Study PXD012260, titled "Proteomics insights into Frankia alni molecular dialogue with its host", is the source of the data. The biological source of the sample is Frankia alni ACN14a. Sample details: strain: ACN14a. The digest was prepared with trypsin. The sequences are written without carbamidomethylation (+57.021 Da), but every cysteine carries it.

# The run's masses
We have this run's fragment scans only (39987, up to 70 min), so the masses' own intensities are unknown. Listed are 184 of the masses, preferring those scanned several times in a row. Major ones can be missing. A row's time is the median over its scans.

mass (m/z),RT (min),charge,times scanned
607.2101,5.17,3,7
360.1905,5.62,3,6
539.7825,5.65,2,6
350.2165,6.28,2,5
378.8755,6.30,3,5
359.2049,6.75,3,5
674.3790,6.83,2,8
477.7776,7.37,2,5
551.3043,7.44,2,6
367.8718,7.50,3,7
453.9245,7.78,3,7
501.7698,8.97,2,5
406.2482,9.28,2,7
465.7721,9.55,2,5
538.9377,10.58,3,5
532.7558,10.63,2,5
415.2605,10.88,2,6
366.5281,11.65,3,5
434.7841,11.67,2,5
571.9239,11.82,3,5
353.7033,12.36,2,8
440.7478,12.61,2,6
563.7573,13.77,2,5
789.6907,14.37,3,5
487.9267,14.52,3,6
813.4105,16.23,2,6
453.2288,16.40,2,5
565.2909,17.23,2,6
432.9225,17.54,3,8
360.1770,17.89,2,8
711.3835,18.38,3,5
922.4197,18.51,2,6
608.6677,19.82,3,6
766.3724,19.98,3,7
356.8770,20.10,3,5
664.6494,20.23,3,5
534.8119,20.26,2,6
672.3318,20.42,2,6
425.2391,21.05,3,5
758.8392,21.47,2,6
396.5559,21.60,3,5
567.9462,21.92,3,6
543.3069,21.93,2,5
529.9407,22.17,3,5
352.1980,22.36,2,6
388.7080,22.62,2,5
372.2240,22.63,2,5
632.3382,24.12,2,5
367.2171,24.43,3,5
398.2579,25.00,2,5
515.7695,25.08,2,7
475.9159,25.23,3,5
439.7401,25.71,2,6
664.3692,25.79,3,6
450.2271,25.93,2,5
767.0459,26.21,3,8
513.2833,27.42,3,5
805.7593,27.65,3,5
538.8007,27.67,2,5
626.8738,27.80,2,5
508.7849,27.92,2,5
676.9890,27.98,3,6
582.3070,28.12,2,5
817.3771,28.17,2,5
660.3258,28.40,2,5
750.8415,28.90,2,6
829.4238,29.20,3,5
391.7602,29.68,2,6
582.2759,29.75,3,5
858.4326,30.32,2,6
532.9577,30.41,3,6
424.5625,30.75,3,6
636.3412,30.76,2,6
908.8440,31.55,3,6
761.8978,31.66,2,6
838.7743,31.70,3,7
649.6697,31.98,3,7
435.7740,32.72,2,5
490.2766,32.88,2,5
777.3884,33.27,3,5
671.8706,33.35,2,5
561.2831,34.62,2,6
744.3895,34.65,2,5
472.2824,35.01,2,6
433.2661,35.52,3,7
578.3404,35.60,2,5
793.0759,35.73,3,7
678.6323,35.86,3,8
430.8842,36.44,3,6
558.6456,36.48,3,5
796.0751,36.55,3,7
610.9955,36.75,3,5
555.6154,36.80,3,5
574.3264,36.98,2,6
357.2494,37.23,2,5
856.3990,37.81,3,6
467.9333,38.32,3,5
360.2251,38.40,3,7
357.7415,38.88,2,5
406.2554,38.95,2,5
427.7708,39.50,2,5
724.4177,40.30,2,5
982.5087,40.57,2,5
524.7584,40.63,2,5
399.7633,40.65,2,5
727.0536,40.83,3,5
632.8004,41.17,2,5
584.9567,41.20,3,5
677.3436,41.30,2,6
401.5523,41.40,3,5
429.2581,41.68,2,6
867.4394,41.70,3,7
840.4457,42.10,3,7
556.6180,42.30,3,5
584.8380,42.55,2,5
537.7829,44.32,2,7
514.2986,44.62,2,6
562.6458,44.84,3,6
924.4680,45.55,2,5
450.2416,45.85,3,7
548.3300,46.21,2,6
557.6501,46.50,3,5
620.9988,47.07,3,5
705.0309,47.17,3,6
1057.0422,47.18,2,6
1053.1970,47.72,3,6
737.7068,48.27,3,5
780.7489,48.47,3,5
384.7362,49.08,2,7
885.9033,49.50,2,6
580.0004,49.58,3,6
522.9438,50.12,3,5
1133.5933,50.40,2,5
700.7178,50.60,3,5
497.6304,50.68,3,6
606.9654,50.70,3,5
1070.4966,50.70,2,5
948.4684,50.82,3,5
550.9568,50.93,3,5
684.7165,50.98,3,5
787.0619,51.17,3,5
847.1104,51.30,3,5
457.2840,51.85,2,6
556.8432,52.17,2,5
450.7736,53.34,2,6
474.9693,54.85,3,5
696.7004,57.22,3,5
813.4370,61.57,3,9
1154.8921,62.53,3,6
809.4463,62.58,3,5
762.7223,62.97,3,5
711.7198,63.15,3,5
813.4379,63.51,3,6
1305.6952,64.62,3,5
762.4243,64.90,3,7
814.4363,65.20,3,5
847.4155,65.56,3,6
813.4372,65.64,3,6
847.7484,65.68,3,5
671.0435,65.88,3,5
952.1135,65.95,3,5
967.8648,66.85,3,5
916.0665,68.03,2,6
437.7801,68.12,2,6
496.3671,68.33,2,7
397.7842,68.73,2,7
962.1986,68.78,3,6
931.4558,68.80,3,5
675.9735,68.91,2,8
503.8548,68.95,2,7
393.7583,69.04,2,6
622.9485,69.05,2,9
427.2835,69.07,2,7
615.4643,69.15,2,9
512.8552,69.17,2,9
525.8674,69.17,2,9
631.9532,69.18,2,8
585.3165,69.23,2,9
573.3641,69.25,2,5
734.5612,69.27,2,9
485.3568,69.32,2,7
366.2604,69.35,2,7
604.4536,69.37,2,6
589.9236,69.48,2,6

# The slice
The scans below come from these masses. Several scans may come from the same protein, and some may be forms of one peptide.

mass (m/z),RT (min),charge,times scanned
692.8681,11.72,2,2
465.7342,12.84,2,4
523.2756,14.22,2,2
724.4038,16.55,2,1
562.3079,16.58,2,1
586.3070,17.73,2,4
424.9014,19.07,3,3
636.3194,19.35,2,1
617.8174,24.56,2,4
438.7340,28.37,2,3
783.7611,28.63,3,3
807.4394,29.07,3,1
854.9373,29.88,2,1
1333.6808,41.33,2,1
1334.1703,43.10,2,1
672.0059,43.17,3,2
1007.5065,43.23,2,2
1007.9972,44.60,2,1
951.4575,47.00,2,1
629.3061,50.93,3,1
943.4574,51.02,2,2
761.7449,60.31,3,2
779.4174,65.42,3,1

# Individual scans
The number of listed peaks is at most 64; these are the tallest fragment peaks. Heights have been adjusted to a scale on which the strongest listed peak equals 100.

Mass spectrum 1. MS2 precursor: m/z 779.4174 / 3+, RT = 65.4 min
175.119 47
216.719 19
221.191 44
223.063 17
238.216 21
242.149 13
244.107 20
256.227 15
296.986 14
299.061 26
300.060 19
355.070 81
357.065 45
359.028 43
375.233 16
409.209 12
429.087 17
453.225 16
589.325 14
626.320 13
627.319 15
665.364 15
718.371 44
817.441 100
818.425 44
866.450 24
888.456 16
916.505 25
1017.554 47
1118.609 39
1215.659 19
ID: M(+15.99)VESLQISAQLTTVVEVDVTR at M+2 (prob. 0.90)
Explained peaks: {"y7": 817.441, "y1": 175.119, "y9": 1017.554, "y6": 718.371, "y10": 1118.609, "y8": 916.505, "y3": 375.233, "y5": 589.325}

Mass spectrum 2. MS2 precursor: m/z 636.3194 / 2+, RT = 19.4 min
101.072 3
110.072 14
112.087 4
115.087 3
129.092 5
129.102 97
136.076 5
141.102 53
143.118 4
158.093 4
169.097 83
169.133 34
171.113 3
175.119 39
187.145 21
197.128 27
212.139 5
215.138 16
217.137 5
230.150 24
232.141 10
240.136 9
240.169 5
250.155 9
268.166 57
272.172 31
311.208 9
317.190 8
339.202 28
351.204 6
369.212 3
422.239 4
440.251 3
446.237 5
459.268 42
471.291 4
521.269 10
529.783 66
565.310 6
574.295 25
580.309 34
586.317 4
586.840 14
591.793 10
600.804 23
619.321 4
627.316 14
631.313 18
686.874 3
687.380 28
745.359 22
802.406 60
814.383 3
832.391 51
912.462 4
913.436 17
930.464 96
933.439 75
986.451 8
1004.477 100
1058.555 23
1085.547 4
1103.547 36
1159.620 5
ID: APVATSNGDGGIGR (prob. 0.99)
Explained peaks: {"y11": 1004.477, "b2": 169.097, "y10": 933.439, "b3": 268.166, "a2": 141.102, "y9": 832.391, "y5": 459.268, "y1": 175.119, "y12": 1103.547, "internal-PV-CO": 169.133, "b4": 339.202, "internal-PV": 197.128, "y6": 574.295, "y13^2": 600.804, "y8": 745.359, "y7": 631.313, "p-H2O^2": 627.316, "y2": 232.141, "y13-H2O^2": 591.793, "a4": 311.208, "b3-H2O": 250.155, "a3": 240.169, "imm(R-NH3)": 112.087, "b5-H2O": 422.239, "internal-VA-CO": 143.118, "y1-NH3": 158.093, "b5": 440.251, "y9-H2O": 814.383, "internal-PVAT": 369.212, "internal-VA": 171.113}

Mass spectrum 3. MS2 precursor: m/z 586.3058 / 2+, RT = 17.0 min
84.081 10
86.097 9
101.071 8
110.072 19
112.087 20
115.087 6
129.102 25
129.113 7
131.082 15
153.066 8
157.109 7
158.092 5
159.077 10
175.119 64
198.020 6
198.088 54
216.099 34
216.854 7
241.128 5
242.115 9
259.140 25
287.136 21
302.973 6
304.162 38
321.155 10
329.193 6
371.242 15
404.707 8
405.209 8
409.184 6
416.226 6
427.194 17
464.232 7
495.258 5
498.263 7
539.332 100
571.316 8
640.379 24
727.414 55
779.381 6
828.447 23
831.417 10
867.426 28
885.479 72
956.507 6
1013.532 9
ID: ASGAGTSTPAPVR (prob. 0.99)
Explained peaks: {"y5": 539.332, "y9": 885.479, "y1": 175.119, "y7": 727.414, "b3-H2O": 198.088, "b3": 216.099, "a4": 259.140, "y6": 640.379, "y8": 828.447, "b4": 287.136, "imm(R-NH3)": 112.087, "b6-H2O": 427.194, "a2": 131.082, "y3": 371.242, "b2": 159.077, "y11": 1013.532, "imm(R)": 129.113, "y11-H2O^2": 498.263, "y1-H2O": 157.109, "y10": 956.507, "y1-NH3": 158.092}

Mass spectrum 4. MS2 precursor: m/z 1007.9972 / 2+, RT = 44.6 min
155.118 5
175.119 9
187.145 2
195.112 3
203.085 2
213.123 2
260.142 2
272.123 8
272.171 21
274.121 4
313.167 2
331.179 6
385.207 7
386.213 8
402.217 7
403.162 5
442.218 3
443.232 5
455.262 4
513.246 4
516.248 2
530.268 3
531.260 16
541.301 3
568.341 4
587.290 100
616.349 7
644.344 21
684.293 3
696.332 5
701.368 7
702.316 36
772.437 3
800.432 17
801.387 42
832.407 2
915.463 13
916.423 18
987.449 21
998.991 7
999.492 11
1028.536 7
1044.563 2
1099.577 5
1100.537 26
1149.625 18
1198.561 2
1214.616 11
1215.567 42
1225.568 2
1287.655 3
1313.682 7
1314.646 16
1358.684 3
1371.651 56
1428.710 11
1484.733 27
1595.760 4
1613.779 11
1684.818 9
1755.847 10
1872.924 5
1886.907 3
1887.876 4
ID: KMAAELGVDLADVN(+0.98)GSGPGGR (prob. 0.99)
Explained peaks: {"y7": 587.290, "y15": 1371.651, "y13": 1215.567, "y9": 801.387, "y8": 702.316, "y16": 1484.733, "y12": 1100.537, "y11": 987.449, "b6": 644.344, "y10": 916.423, "b8": 800.432, "b5": 531.260, "y14": 1314.646, "b9": 915.463, "b14": 1428.710, "y17": 1613.779, "b12": 1214.616, "p-NH3^2": 999.492, "y19": 1755.847, "y18": 1684.818, "y1": 175.119, "y4": 386.213, "internal-AAE": 272.123, "b10": 1028.536, "p-H2O^2": 998.991, "b7": 701.368, "a6": 616.349, "b13": 1313.682, "internal-AAEL": 385.207, "b4": 402.217, "b3": 331.179, "y5": 443.232, "internal-MAAE": 403.162, "b11": 1099.577, "y17-H2O": 1595.760, "internal-MAA": 274.121, "b5-H2O": 513.246, "a8": 772.437, "y20": 1886.907, "y6": 530.268, "b2": 260.142, "b3-H2O": 313.167, "internal-MA": 203.085}

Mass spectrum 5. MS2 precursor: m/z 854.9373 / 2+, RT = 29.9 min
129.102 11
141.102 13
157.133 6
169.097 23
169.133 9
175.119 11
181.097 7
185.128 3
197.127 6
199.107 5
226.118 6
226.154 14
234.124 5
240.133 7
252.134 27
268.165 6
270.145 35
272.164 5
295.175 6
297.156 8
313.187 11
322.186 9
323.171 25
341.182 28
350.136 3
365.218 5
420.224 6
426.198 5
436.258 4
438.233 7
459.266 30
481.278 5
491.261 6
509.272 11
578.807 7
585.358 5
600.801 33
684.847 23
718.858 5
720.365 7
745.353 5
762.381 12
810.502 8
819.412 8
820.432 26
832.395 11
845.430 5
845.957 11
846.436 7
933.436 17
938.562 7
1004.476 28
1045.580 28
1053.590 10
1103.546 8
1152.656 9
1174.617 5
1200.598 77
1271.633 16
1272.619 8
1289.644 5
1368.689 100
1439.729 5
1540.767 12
Against scan 2, the neutral mass is about 437.24 Da heavier. The peaks in common include scan 2's y1, y5, y8, y9, y10, y11, y12 and y13^2.
ID: APTAPAPVATSNGDGGIGR (prob. 0.99)
Explained peaks: {"y15": 1368.689, "y13": 1200.598, "b3": 270.145, "y13^2": 600.801, "y5": 459.266, "y11": 1004.476, "b4": 341.182, "b3-H2O": 252.134, "b4-H2O": 323.171, "y15^2": 684.847, "b2": 169.097, "y10": 933.436, "y14": 1271.633, "a2": 141.102, "y17-NH3^2": 762.381, "y17": 1540.767, "y9": 832.395, "b6": 509.272, "a4": 313.187, "y1": 175.119, "internal-PV-CO": 169.133, "y18^2": 819.412, "y12": 1103.546, "internal-APA": 240.133, "y16^2": 720.365, "internal-PT-H2O": 181.097, "b5": 438.233, "b5-H2O": 420.224, "internal-PV": 197.127, "b6-H2O": 491.261, "internal-APV": 268.165, "a6": 481.278, "y16": 1439.729, "y8": 745.353, "internal-PT": 199.107, "internal-PAPV": 365.218, "internal-PAPVA": 436.258}

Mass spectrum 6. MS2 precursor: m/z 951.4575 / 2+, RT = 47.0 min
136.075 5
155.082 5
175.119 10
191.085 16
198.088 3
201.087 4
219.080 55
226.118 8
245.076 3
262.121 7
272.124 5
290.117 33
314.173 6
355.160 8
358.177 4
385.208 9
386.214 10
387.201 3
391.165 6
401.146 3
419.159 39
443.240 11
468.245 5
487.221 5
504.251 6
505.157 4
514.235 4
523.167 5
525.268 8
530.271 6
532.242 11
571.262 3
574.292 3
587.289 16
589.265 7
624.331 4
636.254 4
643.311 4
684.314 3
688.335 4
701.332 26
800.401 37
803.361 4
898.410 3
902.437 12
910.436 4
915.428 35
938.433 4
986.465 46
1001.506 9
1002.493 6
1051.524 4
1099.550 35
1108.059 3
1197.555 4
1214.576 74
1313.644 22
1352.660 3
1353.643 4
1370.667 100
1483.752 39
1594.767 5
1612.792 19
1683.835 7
Against scan 4, this peptide measures about 113.08 Da lighter. Recurring here: scan 4's y1, y4, y5, y6 and y7.
ID: M(+15.99)AAELGVDLADVNGSGPGGR (prob. 0.99)
Explained peaks: {"y15": 1370.667, "y13": 1214.576, "b2": 219.080, "y11": 986.465, "y16": 1483.752, "b4": 419.159, "y9": 800.401, "y12": 1099.550, "y10": 915.428, "b3": 290.117, "y8": 701.332, "y14": 1313.644, "y17": 1612.792, "a2": 191.085, "y7": 587.289, "y5": 443.240, "b5": 532.242, "y4": 386.214, "y1": 175.119, "internal-AAEL": 385.208, "b4-CH4SO": 355.160, "b6-CH4SO": 525.268, "b3-CH4SO": 226.118, "y18": 1683.835, "a3": 262.121, "b6": 589.265, "y6": 530.271, "a4": 391.165, "internal-AEL": 314.173, "a5": 504.251, "b2-CH4SO": 155.082, "b5-CH4SO": 468.245, "internal-AAE": 272.124, "b8": 803.361, "internal-AE": 201.087, "b7-CH4SO": 624.331, "b7": 688.335, "y15-NH3": 1353.643, "b5-H2O": 514.235, "y13-NH3": 1197.555, "y15-H2O": 1352.660, "b4-H2O": 401.146}

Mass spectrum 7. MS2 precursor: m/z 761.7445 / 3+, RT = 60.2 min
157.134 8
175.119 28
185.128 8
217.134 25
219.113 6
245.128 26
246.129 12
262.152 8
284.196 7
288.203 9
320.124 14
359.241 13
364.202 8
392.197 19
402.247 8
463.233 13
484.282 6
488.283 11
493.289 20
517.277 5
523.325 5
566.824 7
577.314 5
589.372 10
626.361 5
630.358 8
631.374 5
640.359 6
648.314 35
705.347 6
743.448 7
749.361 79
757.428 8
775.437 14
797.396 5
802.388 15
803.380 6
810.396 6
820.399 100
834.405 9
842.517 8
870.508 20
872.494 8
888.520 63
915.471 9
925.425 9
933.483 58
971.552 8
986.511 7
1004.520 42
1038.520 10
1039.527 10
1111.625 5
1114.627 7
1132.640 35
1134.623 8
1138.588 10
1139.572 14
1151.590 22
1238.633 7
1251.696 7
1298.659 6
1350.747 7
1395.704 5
ID: EGLKLSFLPFFALATCEALR (prob. 0.99)
Explained peaks: {"y7": 820.399, "y6": 749.361, "b8": 888.520, "y8": 933.483, "y9": 1004.520, "y5": 648.314, "b10": 1132.640, "y1": 175.119, "internal-PF": 245.128, "internal-PF-CO": 217.134, "y10": 1151.590, "b9^2": 493.289, "b8-H2O": 870.508, "internal-PFF": 392.197, "y7-H2O": 802.388, "b7": 775.437, "y3": 359.241, "internal-PFFA": 463.233, "y4": 488.283, "y2": 288.203, "y8-H2O": 915.471, "b7-H2O": 757.428, "internal-AL": 185.128, "internal-AL-CO": 157.134, "y9-H2O": 986.511, "b10^2": 566.824, "b12": 1350.747, "b10-H2O": 1114.627, "y7-NH3": 803.380, "y11": 1298.659, "internal-FA": 219.113, "b9-H2O^2": 484.282, "b11^2": 640.359, "b5-H2O": 523.325, "y12": 1395.704}

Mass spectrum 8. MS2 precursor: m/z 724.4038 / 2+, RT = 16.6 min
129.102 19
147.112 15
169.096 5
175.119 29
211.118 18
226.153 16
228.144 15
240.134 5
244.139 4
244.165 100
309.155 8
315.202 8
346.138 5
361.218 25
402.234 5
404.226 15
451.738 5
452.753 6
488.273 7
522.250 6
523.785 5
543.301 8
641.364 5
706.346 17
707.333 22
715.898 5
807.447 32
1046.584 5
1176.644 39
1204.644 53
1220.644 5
ID: ARPAAPTAAPAASAPK (prob. 0.99)
Explained peaks: {"y2": 244.165, "b14": 1204.644, "a14": 1176.644, "b9": 807.447, "y1-H2O": 129.102, "b2-NH3": 211.118, "y2-H2O": 226.153, "b2": 228.144, "y1": 147.112, "b9^2": 404.226, "y3": 315.202, "b11^2": 488.273, "b10^2": 452.753, "internal-PAA": 240.134, "b12": 1046.584, "y7": 641.364, "internal-PA": 169.096, "y4": 402.234, "y14": 1220.644, "b12^2": 523.785, "p-NH3^2": 715.898}

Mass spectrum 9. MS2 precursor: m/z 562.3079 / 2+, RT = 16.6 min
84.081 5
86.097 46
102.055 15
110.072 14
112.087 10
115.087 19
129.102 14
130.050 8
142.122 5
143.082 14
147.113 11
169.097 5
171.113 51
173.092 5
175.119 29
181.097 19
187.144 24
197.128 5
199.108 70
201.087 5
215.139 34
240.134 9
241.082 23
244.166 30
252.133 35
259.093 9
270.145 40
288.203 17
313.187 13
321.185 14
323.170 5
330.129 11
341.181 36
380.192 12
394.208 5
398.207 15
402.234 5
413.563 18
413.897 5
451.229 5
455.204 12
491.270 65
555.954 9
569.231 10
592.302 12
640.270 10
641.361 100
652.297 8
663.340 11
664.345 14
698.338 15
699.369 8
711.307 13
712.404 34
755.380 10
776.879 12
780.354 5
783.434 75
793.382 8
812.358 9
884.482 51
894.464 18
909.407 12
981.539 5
Against scan 8, this peptide measures about 324.19 Da lighter. Shared peaks include that scan's y1, y2, y4 and y7.
ID: AAPTAAPAASAPK (prob. 0.99)
Explained peaks: {"y7": 641.361, "y9": 783.434, "y11^2": 491.270, "y10": 884.482, "internal-APT": 270.145, "b4": 341.181, "internal-APT-H2O": 252.133, "y8": 712.404, "y2": 244.166, "a2": 115.087, "y1-H2O": 129.102, "b2": 143.082, "y7^2": 321.185, "a4": 313.187, "y1": 147.113, "b3": 240.134, "y4": 402.234, "b5-H2O": 394.208, "imm(K-NH3)": 84.081, "b4-H2O": 323.170, "y11": 981.539}

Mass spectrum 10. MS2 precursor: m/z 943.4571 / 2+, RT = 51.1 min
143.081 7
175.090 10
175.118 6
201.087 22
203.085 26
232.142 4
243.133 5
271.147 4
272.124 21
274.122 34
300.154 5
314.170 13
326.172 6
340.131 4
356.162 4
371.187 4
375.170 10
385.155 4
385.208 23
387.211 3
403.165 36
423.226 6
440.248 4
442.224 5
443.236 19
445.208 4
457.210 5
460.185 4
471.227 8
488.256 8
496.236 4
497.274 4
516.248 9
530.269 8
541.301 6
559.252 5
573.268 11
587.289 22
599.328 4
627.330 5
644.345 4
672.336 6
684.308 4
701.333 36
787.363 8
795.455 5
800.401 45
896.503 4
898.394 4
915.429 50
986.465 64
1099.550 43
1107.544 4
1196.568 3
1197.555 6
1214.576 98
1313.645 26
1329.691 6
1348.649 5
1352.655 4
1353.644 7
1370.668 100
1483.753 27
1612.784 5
Against scan 6, the neutral mass is about 16.00 Da lighter. The peaks in common include scan 6's y10, y11, y12, y13, y14, y15, y16 and y17. Shifted by that mass: scan 6's b2 to 203.085, b3 to 274.122, b4 to 403.165, b5 to 516.248, b6 to 573.268.
ID: MAAELGVDLADVNGSGPGGR (prob. 0.99)
Explained peaks: {"y15": 1370.668, "y13": 1214.576, "y11": 986.465, "y10": 915.429, "y9": 800.401, "y12": 1099.550, "y8": 701.333, "b4": 403.165, "b3": 274.122, "y16": 1483.753, "y14": 1313.645, "b2": 203.085, "internal-AAEL": 385.208, "y7": 587.289, "internal-AE": 201.087, "internal-AAE": 272.124, "y5": 443.236, "internal-AEL": 314.170, "b6": 573.268, "a4": 375.170, "a2": 175.090, "b5": 516.248, "b8": 787.363, "y6": 530.269, "a5": 488.256, "y15-NH3": 1353.644, "internal-AA": 143.081, "y1": 175.118, "y13-NH3": 1197.555, "b7": 672.336, "internal-EL": 243.133, "y17": 1612.784, "internal-ELG": 300.154, "y2": 232.142, "a7": 644.345, "y15-H2O": 1352.655, "y8-NH3": 684.308, "y10-NH3": 898.394, "b4-H2O": 385.155, "y13-H2O": 1196.568}

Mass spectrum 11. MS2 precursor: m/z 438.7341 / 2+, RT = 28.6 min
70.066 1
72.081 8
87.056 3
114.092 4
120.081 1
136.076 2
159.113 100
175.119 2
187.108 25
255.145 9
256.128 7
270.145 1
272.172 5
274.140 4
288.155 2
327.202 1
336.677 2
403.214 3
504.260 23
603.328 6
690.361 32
ID: SVSVTMPR (prob. 0.99)
Explained peaks: {"a2": 159.113, "y6": 690.361, "b2": 187.108, "y4": 504.260, "y2-NH3": 255.145, "imm(V)": 72.081, "b3-H2O": 256.128, "y5": 603.328, "y2": 272.172, "b3": 274.140, "y3": 403.214, "y1": 175.119, "y6-H2O^2": 336.677, "internal-SVT": 288.155, "internal-SVT-H2O": 270.145, "imm(P)": 70.066}

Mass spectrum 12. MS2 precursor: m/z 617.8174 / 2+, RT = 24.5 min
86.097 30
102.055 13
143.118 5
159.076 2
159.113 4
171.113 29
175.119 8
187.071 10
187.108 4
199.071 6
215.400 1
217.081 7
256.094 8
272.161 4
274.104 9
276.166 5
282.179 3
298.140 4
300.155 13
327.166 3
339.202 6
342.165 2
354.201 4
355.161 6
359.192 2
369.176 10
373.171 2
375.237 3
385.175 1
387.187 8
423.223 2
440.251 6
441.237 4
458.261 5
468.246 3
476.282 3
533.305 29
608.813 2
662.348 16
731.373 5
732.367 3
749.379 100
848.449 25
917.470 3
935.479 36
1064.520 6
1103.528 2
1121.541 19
ID: LGESVSEGTVTR (prob. 0.99)
Explained peaks: {"y7": 749.379, "y9": 935.479, "imm(L/I)": 86.097, "y5": 533.305, "b2": 171.113, "y8": 848.449, "y11": 1121.541, "y6": 662.348, "b3": 300.155, "imm(E)": 102.055, "internal-GE": 187.071, "b4-H2O": 369.176, "internal-GES": 274.104, "b4": 387.187, "y1": 175.119, "internal-GES-H2O": 256.094, "internal-ES": 217.081, "internal-ES-H2O": 199.071, "y10": 1064.520, "a2": 143.118, "y2": 276.166, "y7-H2O": 731.373, "internal-SV-CO": 159.113, "internal-SV": 187.108, "a3": 272.161, "y9^2": 468.246, "y3": 375.237, "y4": 476.282, "y9-H2O": 917.470, "y11-H2O": 1103.528, "a4": 359.192, "internal-GESV": 373.171, "internal-GT": 159.076, "p-H2O^2": 608.813}

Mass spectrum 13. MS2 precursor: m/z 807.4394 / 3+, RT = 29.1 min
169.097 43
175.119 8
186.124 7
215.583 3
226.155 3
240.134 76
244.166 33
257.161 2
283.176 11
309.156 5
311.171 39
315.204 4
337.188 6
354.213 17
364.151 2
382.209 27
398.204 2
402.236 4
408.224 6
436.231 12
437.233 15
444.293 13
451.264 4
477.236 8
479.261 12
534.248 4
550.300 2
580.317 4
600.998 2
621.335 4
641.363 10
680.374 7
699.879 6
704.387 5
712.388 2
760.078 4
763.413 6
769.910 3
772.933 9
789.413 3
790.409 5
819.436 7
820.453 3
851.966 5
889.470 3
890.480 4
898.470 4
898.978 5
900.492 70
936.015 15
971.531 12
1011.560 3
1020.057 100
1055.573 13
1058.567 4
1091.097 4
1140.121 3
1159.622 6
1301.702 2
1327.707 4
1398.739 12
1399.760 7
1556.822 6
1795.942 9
Against scan 8, the neutral mass is about 972.50 Da heavier. Shared peaks include scan 8's y2, y3, y4 and y7. Moved by the same mass, divided by the ion's charge: scan 8's b9^2 to 890.480 (b21^2 here).
ID: AAPAAPAAPSAPARPAAPTAAPAASAPK (prob. 0.95)
Explained peaks: {"y23^2": 1020.057, "b3": 240.134, "y20^2": 900.492, "internal-AP": 169.097, "b4": 311.171, "y2": 244.166, "b5": 382.209, "a5": 354.213, "y21^2": 936.015, "y24^2": 1055.573, "b6": 479.261, "y22^2": 971.531, "a4": 283.176, "y7": 641.363, "y17^2": 772.933, "b19^2": 819.436, "y15-NH3^2": 680.374, "internal-PAAPA": 408.224, "internal-PAAP": 337.188, "y19^2": 851.966, "y25^2": 1091.097, "y26^3": 760.078, "y3": 315.204, "b8": 621.335, "b21^2": 890.480, "y4": 402.236, "a6": 451.264, "internal-PSAPAR": 580.317, "y2-H2O": 226.155, "b7": 550.300, "internal-PAASA": 398.204}

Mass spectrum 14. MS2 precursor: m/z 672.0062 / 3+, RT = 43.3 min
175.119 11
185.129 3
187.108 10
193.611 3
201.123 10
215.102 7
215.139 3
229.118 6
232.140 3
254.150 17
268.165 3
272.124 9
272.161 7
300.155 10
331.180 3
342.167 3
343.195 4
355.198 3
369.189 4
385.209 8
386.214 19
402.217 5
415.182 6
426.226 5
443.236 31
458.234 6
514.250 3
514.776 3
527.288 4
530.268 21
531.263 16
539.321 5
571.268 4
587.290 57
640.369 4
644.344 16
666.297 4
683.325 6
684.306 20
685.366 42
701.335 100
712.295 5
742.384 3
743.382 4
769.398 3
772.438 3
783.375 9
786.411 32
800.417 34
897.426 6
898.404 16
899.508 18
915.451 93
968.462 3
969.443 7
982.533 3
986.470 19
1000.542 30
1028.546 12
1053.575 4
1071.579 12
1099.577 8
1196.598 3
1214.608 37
Compared with scan 4, this peptide measures about 0.98 Da lighter. The peaks in common include scan 4's b10, b11, b12, y1, y4, y5, y6 and y7. Moved by the same mass: scan 4's y8 to 701.335, y11 to 986.470.
ID: KMAAELGVDLADVNGSGPGGR (prob. 0.99)
Explained peaks: {"y8": 701.335, "y7": 587.290, "b12": 1214.608, "y5": 443.236, "y6": 530.268, "y8-NH3": 684.306, "y11": 986.470, "y4": 386.214, "y10-NH3": 898.404, "b6": 644.344, "b5": 531.263, "b10": 1028.546, "y1": 175.119, "internal-VD-CO": 187.108, "internal-ELG": 300.155, "internal-DL-CO": 201.123, "internal-AAE": 272.124, "y9-NH3": 783.375, "internal-AAEL": 385.209, "b11": 1099.577, "y11-NH3": 969.443, "internal-VD": 215.102, "b9^2": 458.234, "y8-H2O": 683.325, "internal-DLAD": 415.182, "y10-H2O": 897.426, "internal-DL": 229.118, "b4": 402.217, "y4-NH3": 369.189, "y16^2": 742.384, "b3": 331.180, "y2": 232.140, "internal-LA": 185.129, "y8-H2O^2": 342.167, "b10^2": 514.776, "y11-H2O": 968.462, "b12-H2O": 1196.598, "y4^2": 193.611}

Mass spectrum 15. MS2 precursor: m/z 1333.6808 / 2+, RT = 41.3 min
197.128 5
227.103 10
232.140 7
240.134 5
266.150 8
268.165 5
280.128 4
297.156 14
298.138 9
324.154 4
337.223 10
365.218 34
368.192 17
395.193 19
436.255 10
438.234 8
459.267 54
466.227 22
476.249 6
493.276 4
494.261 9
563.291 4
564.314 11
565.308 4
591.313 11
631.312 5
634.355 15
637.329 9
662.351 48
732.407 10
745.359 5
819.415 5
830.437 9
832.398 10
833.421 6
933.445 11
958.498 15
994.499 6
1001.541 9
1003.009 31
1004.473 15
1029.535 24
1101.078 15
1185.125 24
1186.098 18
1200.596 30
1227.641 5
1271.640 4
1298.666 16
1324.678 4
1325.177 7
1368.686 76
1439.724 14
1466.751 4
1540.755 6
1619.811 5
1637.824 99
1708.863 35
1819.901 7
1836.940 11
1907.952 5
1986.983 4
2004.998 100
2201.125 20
Relative to scan 5, the neutral mass is about 957.49 Da heavier. Shared peaks include that scan's y10, y11, y13, y14, y15, y16, y17 and y18^2. Moved by the same mass: scan 5's b3 to 1227.641 (b13 here), b4 to 1298.666 (b14 here), b6 to 1466.751 (b16 here).
ID: APEPAPVPAQAPTAPAPVATSNGDGGIGR (prob. 0.99)
Explained peaks: {"y22": 2004.998, "y18": 1637.824, "y15": 1368.686, "y5": 459.267, "b7": 662.351, "y19": 1708.863, "internal-PAPV": 365.218, "y22^2": 1003.009, "y13": 1200.596, "y26^2": 1185.125, "b11": 1029.535, "b5": 466.227, "y24": 2201.125, "b4": 395.193, "internal-PAQA": 368.192, "b14": 1298.666, "y11": 1004.473, "y24^2": 1101.078, "a7": 634.355, "b10": 958.498, "y16": 1439.724, "internal-PAQ": 297.156, "internal-PVPAQA": 564.314, "internal-PEPAPV": 591.313, "y20": 1836.940, "y10": 933.445, "internal-PAPVA": 436.255, "y9": 832.398, "internal-PE": 227.103, "a11": 1001.541, "b9": 830.437, "b3": 298.138, "internal-PAP": 266.150, "a5": 438.234, "p-NH3^2": 1325.177, "y20-NH3": 1819.901, "y2": 232.140, "y17": 1540.755, "y22-NH3^2": 994.499, "internal-PV": 197.128, "y21": 1907.952, "y8": 745.359, "b13": 1227.641, "y7": 631.312, "internal-APV": 268.165, "y18-H2O": 1619.811, "internal-APA": 240.134, "y18^2": 819.415, "b3-H2O": 280.128, "internal-PEP": 324.154, "b16": 1466.751, "y14": 1271.640, "internal-PVPAQ": 493.276, "y22-H2O": 1986.983, "b6": 563.291, "p-H2O^2": 1324.678}

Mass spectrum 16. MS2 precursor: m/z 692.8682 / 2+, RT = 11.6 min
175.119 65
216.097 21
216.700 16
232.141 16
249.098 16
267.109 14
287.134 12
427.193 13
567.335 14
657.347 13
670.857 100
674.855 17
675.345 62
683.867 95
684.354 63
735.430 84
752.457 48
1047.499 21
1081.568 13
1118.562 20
Against scan 3, this peptide measures about 213.12 Da heavier. The peaks in common include that scan's b3, b4 and y1. Shifted by that mass: that scan's y5 to 752.457 (y7 here).
ID: ASGAGTSTPAPVRGR (prob. 0.90)
Explained peaks: {"p-H2O^2": 683.867, "y7-NH3": 735.430, "y1": 175.119, "p-NH3^2": 684.354, "y7": 752.457, "b3": 216.097, "y2": 232.141, "y5-NH3": 567.335, "y11-NH3": 1081.568, "b6-H2O": 427.193, "y14^2": 657.347, "b4": 287.134}

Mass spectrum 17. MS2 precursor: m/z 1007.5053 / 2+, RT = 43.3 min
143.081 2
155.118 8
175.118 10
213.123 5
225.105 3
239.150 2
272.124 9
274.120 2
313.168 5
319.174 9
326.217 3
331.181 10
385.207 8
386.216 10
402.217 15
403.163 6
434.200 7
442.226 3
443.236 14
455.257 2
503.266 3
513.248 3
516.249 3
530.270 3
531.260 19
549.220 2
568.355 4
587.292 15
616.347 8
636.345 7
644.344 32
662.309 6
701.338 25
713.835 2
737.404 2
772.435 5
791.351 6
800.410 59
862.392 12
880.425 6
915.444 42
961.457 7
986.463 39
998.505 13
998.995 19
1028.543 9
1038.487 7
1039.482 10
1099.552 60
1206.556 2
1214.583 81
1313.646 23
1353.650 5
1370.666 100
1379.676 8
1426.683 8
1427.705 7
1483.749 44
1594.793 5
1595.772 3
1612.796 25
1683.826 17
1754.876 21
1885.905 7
Same neutral mass as scan 14, at another charge and at about the same time. The peaks in common include scan 14's b10, y1, y4, y5, y6, y7, y8 and y11.
ID: KMAAELGVDLADVNGSGPGGR (prob. 0.99)
Explained peaks: {"y15": 1370.666, "y13": 1214.583, "y12": 1099.552, "y9": 800.410, "y16": 1483.749, "y11": 986.463, "b6": 644.344, "y17": 1612.796, "y8": 701.338, "y14": 1313.646, "y19": 1754.876, "b5": 531.260, "p-NH3^2": 998.995, "y18": 1683.826, "b4": 402.217, "y7": 587.292, "y5": 443.236, "p-H2O^2": 998.505, "y1": 175.118, "b3": 331.181, "y4": 386.216, "b10": 1028.543, "internal-AAE": 272.124, "a6": 616.347, "internal-AAEL": 385.207, "b14": 1427.705, "y20": 1885.905, "internal-MAAE": 403.163, "y15-NH3": 1353.650, "y17-H2O": 1594.793, "b3-H2O": 313.168, "y6": 530.270, "a5": 503.266, "b5-H2O": 513.248, "y17-NH3": 1595.772, "internal-MAA": 274.120, "internal-AA": 143.081}

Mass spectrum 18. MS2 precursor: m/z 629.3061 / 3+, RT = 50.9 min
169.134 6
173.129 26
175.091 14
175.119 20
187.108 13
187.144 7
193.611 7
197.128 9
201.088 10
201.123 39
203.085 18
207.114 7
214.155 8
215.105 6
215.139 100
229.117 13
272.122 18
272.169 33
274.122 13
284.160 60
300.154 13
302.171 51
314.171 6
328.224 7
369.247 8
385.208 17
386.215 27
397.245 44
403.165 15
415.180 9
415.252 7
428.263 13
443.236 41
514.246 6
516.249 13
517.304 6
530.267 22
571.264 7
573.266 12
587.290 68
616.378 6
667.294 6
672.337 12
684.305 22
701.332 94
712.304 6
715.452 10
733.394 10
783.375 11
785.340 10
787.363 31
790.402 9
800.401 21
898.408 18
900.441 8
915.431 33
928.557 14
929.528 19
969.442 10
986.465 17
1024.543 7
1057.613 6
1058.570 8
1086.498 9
Same neutral mass as scan 10, in a different charge state and at about the same time. Shared peaks include scan 10's y1, y5, y6, y7, y8, y9, y10 and y11.
ID: MAAELGVDLADVNGSGPGGR (prob. 0.99)
Explained peaks: {"y8": 701.332, "y7": 587.290, "y5": 443.236, "internal-DL-CO": 201.123, "y10": 915.431, "b8": 787.363, "y4": 386.215, "y8-NH3": 684.305, "y6": 530.267, "y9": 800.401, "y1": 175.119, "internal-AAE": 272.122, "y10-NH3": 898.408, "b2": 203.085, "y11": 986.465, "internal-AAEL": 385.208, "b4": 403.165, "a2": 175.091, "b3": 274.122, "b5": 516.249, "internal-ELG": 300.154, "internal-DL": 229.117, "b7": 672.337, "b6": 573.266, "y9-NH3": 783.375, "internal-AE": 201.088, "y11-NH3": 969.442, "internal-DLAD": 415.180, "b9": 900.441, "y4^2": 193.611, "internal-AEL": 314.171}

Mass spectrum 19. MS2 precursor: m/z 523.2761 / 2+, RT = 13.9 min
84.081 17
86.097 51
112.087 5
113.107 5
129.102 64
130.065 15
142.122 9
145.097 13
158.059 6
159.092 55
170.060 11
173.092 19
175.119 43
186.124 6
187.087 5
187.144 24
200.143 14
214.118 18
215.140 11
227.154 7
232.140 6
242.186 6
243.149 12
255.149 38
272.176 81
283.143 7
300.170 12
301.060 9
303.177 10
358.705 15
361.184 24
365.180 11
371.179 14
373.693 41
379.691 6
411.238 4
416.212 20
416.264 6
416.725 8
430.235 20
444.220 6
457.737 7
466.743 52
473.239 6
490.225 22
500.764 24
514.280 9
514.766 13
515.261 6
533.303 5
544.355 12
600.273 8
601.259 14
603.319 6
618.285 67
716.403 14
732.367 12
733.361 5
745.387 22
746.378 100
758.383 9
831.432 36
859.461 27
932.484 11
ID: WLKQEGER (prob. 0.99)
Explained peaks: {"y6": 746.378, "a2": 272.176, "y5": 618.285, "imm(W)": 159.092, "imm(L/I)": 86.097, "y1": 175.119, "y6^2": 373.693, "y7": 859.461, "y3": 361.184, "y4": 490.225, "y7^2": 430.235, "imm(K-NH3)": 84.081, "y5-NH3": 601.259, "p-NH3^2": 514.766, "b2": 300.170, "y6-NH3^2": 365.180, "y5-H2O": 600.273, "internal-LK": 242.186, "imm(R-NH3)": 112.087, "b3-NH3": 411.238}
Likely interfering peptide: ITDGDKLAGR [z=2] - b2 215.140, y2 232.140, y3 303.177, y4 416.264, y5 544.355, y7 716.403, y8 831.432, y9 932.484

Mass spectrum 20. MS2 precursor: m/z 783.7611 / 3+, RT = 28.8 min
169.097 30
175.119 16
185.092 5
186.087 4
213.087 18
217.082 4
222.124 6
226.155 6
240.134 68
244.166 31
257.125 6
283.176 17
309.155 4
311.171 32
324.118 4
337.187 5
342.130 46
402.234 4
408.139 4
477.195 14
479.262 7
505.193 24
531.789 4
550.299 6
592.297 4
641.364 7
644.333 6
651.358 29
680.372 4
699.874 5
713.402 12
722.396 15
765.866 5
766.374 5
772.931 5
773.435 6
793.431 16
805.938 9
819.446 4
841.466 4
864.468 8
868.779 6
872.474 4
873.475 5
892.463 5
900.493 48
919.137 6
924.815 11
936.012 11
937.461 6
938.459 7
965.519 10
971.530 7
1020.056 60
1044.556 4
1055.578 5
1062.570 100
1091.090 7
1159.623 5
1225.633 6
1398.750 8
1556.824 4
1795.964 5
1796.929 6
Relative to scan 13, this peptide measures about 71.03 Da lighter. Recurring here: that scan's y7, y17^2, y20^2, y21^2, y22^2, y23^2, y24^2 and y25^2. Moved by the same mass: scan 13's b3 to 169.097 (b2 here), b4 to 240.134 (b3 here), b5 to 311.171 (b4 here), b7 to 479.262 (b6 here), b8 to 550.299 (b7 here).
ID: APAAPAAPSAPARPAAPTAAPAASAPK (prob. 0.90)
Explained peaks: {"b3": 240.134, "y23^2": 1020.056, "y20^2": 900.493, "b4": 311.171, "y2": 244.166, "b2": 169.097, "a4": 283.176, "y21^2": 936.012, "b23-H2O^2": 965.519, "y7": 641.364, "y25^2": 1091.090, "b6": 479.262, "y22^2": 971.530, "b7": 550.299, "b3-H2O": 222.124, "y2-H2O": 226.155, "y17^2+i": 773.435, "internal-PS": 185.092, "y17^2": 772.931, "internal-PAAP": 337.187, "y24^2": 1055.578, "y4": 402.234, "y15-NH3^2": 680.372, "b19^2": 819.446, "b25-H2O^2": 1044.556}

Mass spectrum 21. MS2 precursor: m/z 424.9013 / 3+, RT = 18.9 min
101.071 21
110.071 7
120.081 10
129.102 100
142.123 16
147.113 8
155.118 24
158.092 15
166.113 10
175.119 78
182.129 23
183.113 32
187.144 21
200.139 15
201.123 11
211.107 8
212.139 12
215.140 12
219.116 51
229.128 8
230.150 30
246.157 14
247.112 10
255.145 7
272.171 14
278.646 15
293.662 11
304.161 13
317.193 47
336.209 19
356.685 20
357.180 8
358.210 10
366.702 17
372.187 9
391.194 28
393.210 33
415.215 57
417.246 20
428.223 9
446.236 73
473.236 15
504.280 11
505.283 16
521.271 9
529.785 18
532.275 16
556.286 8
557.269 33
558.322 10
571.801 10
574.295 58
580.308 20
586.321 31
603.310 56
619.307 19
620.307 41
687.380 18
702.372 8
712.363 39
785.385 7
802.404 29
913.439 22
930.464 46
ID: ITKQDIQEAAR (prob. 0.99)
Explained peaks: {"y1": 175.119, "y4": 446.236, "y5": 574.295, "y3": 317.193, "y8": 930.464, "y5-NH3": 557.269, "b5": 586.321, "internal-TK": 230.150, "y7": 802.404, "y8-NH3": 913.439, "imm(Q)": 101.071, "a2": 187.144, "y10^2": 580.308, "y6": 687.380, "y9^2": 529.785, "y5-H2O^2": 278.646, "internal-TKQD": 473.236, "y1-NH3": 158.092, "y2": 246.157, "internal-TK-H2O": 212.139, "b2": 215.140, "b5^2": 293.662, "internal-TKQ": 358.210, "a5": 558.322, "internal-KQD": 372.187, "y4-H2O": 428.223, "y9-NH3^2": 521.271, "y5-H2O": 556.286, "y2-NH3": 229.128, "internal-QDI": 357.180, "y7-NH3": 785.385}

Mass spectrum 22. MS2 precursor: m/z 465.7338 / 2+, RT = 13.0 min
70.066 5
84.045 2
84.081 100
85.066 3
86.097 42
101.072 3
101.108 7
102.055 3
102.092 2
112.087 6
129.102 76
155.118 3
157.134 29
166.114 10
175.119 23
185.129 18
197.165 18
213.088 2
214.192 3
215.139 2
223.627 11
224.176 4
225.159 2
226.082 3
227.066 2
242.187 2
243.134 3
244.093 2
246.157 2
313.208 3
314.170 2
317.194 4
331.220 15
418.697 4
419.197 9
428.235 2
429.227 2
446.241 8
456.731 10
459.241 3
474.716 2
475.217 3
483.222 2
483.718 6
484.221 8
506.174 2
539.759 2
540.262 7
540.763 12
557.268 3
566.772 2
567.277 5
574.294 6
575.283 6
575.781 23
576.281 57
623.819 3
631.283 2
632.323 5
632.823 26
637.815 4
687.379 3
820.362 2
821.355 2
Against scan 21, this peptide measures about 342.23 Da lighter. The peaks in common include that scan's y1, y2, y3, y4, y5 and y6. Moved by the same mass: that scan's b5 to 244.093 (b2 here).
ID: QDIQEAAR (prob. 0.99)
Explained peaks: {"imm(L/I)": 86.097, "y1": 175.119, "p-H2O^2": 456.731, "y4": 446.241, "y5": 574.294, "imm(R-NH3)": 112.087, "y3": 317.194, "y6": 687.379, "y5-NH3": 557.268, "b2-H2O": 226.082, "a1": 101.072, "imm(E)": 102.055, "y2": 246.157, "b2": 244.093, "imm(E-H2O)": 84.045, "b2-NH3": 227.066}

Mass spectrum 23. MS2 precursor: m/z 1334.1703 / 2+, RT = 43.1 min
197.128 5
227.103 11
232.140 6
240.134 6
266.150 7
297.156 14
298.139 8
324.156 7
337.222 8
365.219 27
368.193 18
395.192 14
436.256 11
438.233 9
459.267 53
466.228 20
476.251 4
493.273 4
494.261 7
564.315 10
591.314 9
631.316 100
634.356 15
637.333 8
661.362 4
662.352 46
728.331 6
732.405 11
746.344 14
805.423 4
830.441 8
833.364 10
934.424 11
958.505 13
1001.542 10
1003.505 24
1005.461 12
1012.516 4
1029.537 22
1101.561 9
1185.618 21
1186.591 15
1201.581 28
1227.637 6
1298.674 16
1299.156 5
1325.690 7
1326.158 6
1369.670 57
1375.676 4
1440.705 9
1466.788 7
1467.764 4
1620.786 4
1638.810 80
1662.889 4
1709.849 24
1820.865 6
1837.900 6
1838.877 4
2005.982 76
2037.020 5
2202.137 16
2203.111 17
Relative to scan 15, the neutral mass is about 0.98 Da heavier. Recurring here: that scan's b9, b10, b11, b13, b14, y2, y5 and y7. Moved by the same mass: scan 15's y8 to 746.344, y10 to 934.424, y11 to 1005.461, y13 to 1201.581, y15 to 1369.670.
ID: APEPAPVPAQAPTAPAPVATSN(+0.98)GDGGIGR (prob. 0.99)
Explained peaks: {"y7": 631.316, "y18": 1638.810, "y22": 2005.982, "y15": 1369.670, "y5": 459.267, "b7": 662.352, "y13": 1201.581, "internal-PAPV": 365.219, "y22^2": 1003.505, "y19": 1709.849, "b11": 1029.537, "y26^2": 1185.618, "b5": 466.228, "internal-PAQA": 368.193, "b14": 1298.674, "y24": 2202.137, "a7": 634.356, "y8": 746.344, "internal-PAQ": 297.156, "b4": 395.192, "b10": 958.505, "y11": 1005.461, "internal-PE": 227.103, "y10": 934.424, "internal-PAPVA": 436.256, "internal-PVPAQA": 564.315, "a11": 1001.542, "y16": 1440.705, "y24^2": 1101.561, "internal-PEPAPV": 591.314, "a5": 438.233, "b3": 298.139, "b9": 830.441, "internal-PAP": 266.150, "internal-PEP": 324.156, "y20-NH3": 1820.865, "y2": 232.140, "internal-APA": 240.134, "y20": 1837.900, "y8-H2O": 728.331, "b13": 1227.637, "b22": 2037.020, "internal-PV": 197.128, "b11-NH3": 1012.516, "y18-H2O": 1620.786, "internal-PVPAQ": 493.273, "b18": 1662.889}

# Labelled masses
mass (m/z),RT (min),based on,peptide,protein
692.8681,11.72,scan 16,ASGAGTSTPAPVRGR,sucB
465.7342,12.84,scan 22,QDIQEAAR,sucB
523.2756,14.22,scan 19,WLKQEGER,sucB
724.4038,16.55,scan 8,ARPAAPTAAPAASAPK,sucB
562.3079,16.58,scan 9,AAPTAAPAASAPK,sucB
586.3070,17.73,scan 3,ASGAGTSTPAPVR,sucB
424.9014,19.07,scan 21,ITKQDIQEAAR,sucB
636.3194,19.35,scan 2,APVATSNGDGGIGR,sucB
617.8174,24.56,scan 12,LGESVSEGTVTR,sucB
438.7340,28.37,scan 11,SVSVTMPR,sucB
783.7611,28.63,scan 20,APAAPAAPSAPARPAAPTAAPAASAPK,sucB
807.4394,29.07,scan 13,AAPAAPAAPSAPARPAAPTAAPAASAPK,sucB
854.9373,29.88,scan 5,APTAPAPVATSNGDGGIGR,sucB
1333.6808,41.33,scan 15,APEPAPVPAQAPTAPAPVATSNGDGGIGR,sucB
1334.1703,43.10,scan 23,APEPAPVPAQAPTAPAPVATSN(+0.98)GDGGIGR,sucB
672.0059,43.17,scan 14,KMAAELGVDLADVNGSGPGGR,sucB
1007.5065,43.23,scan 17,KMAAELGVDLADVNGSGPGGR,sucB
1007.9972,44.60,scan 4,KMAAELGVDLADVN(+0.98)GSGPGGR,sucB
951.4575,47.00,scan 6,M(+15.99)AAELGVDLADVNGSGPGGR,sucB
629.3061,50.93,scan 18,MAAELGVDLADVNGSGPGGR,sucB
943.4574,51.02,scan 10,MAAELGVDLADVNGSGPGGR,sucB
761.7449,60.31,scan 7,EGLKLSFLPFFALATCEALR,sucB
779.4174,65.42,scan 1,M(+15.99)VESLQISAQLTTVVEVDVTR at M+2,sucB

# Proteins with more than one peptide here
- Scans 1, 2, 3, 4, 5, 6, 7, 8, 9, 10, 11, 12, 13, 14, 15, 16, 17, 18, 19, 20, 21, 22 and 23: 18 peptides of Dihydrolipoamide acetyltransferase component of pyruvate dehydrogenase complex (sucB, Q0RFF3). These scans cover residues 16-43, 144-172, 180-211, 223-265, 280-300 and 316-335 of its 501 residues.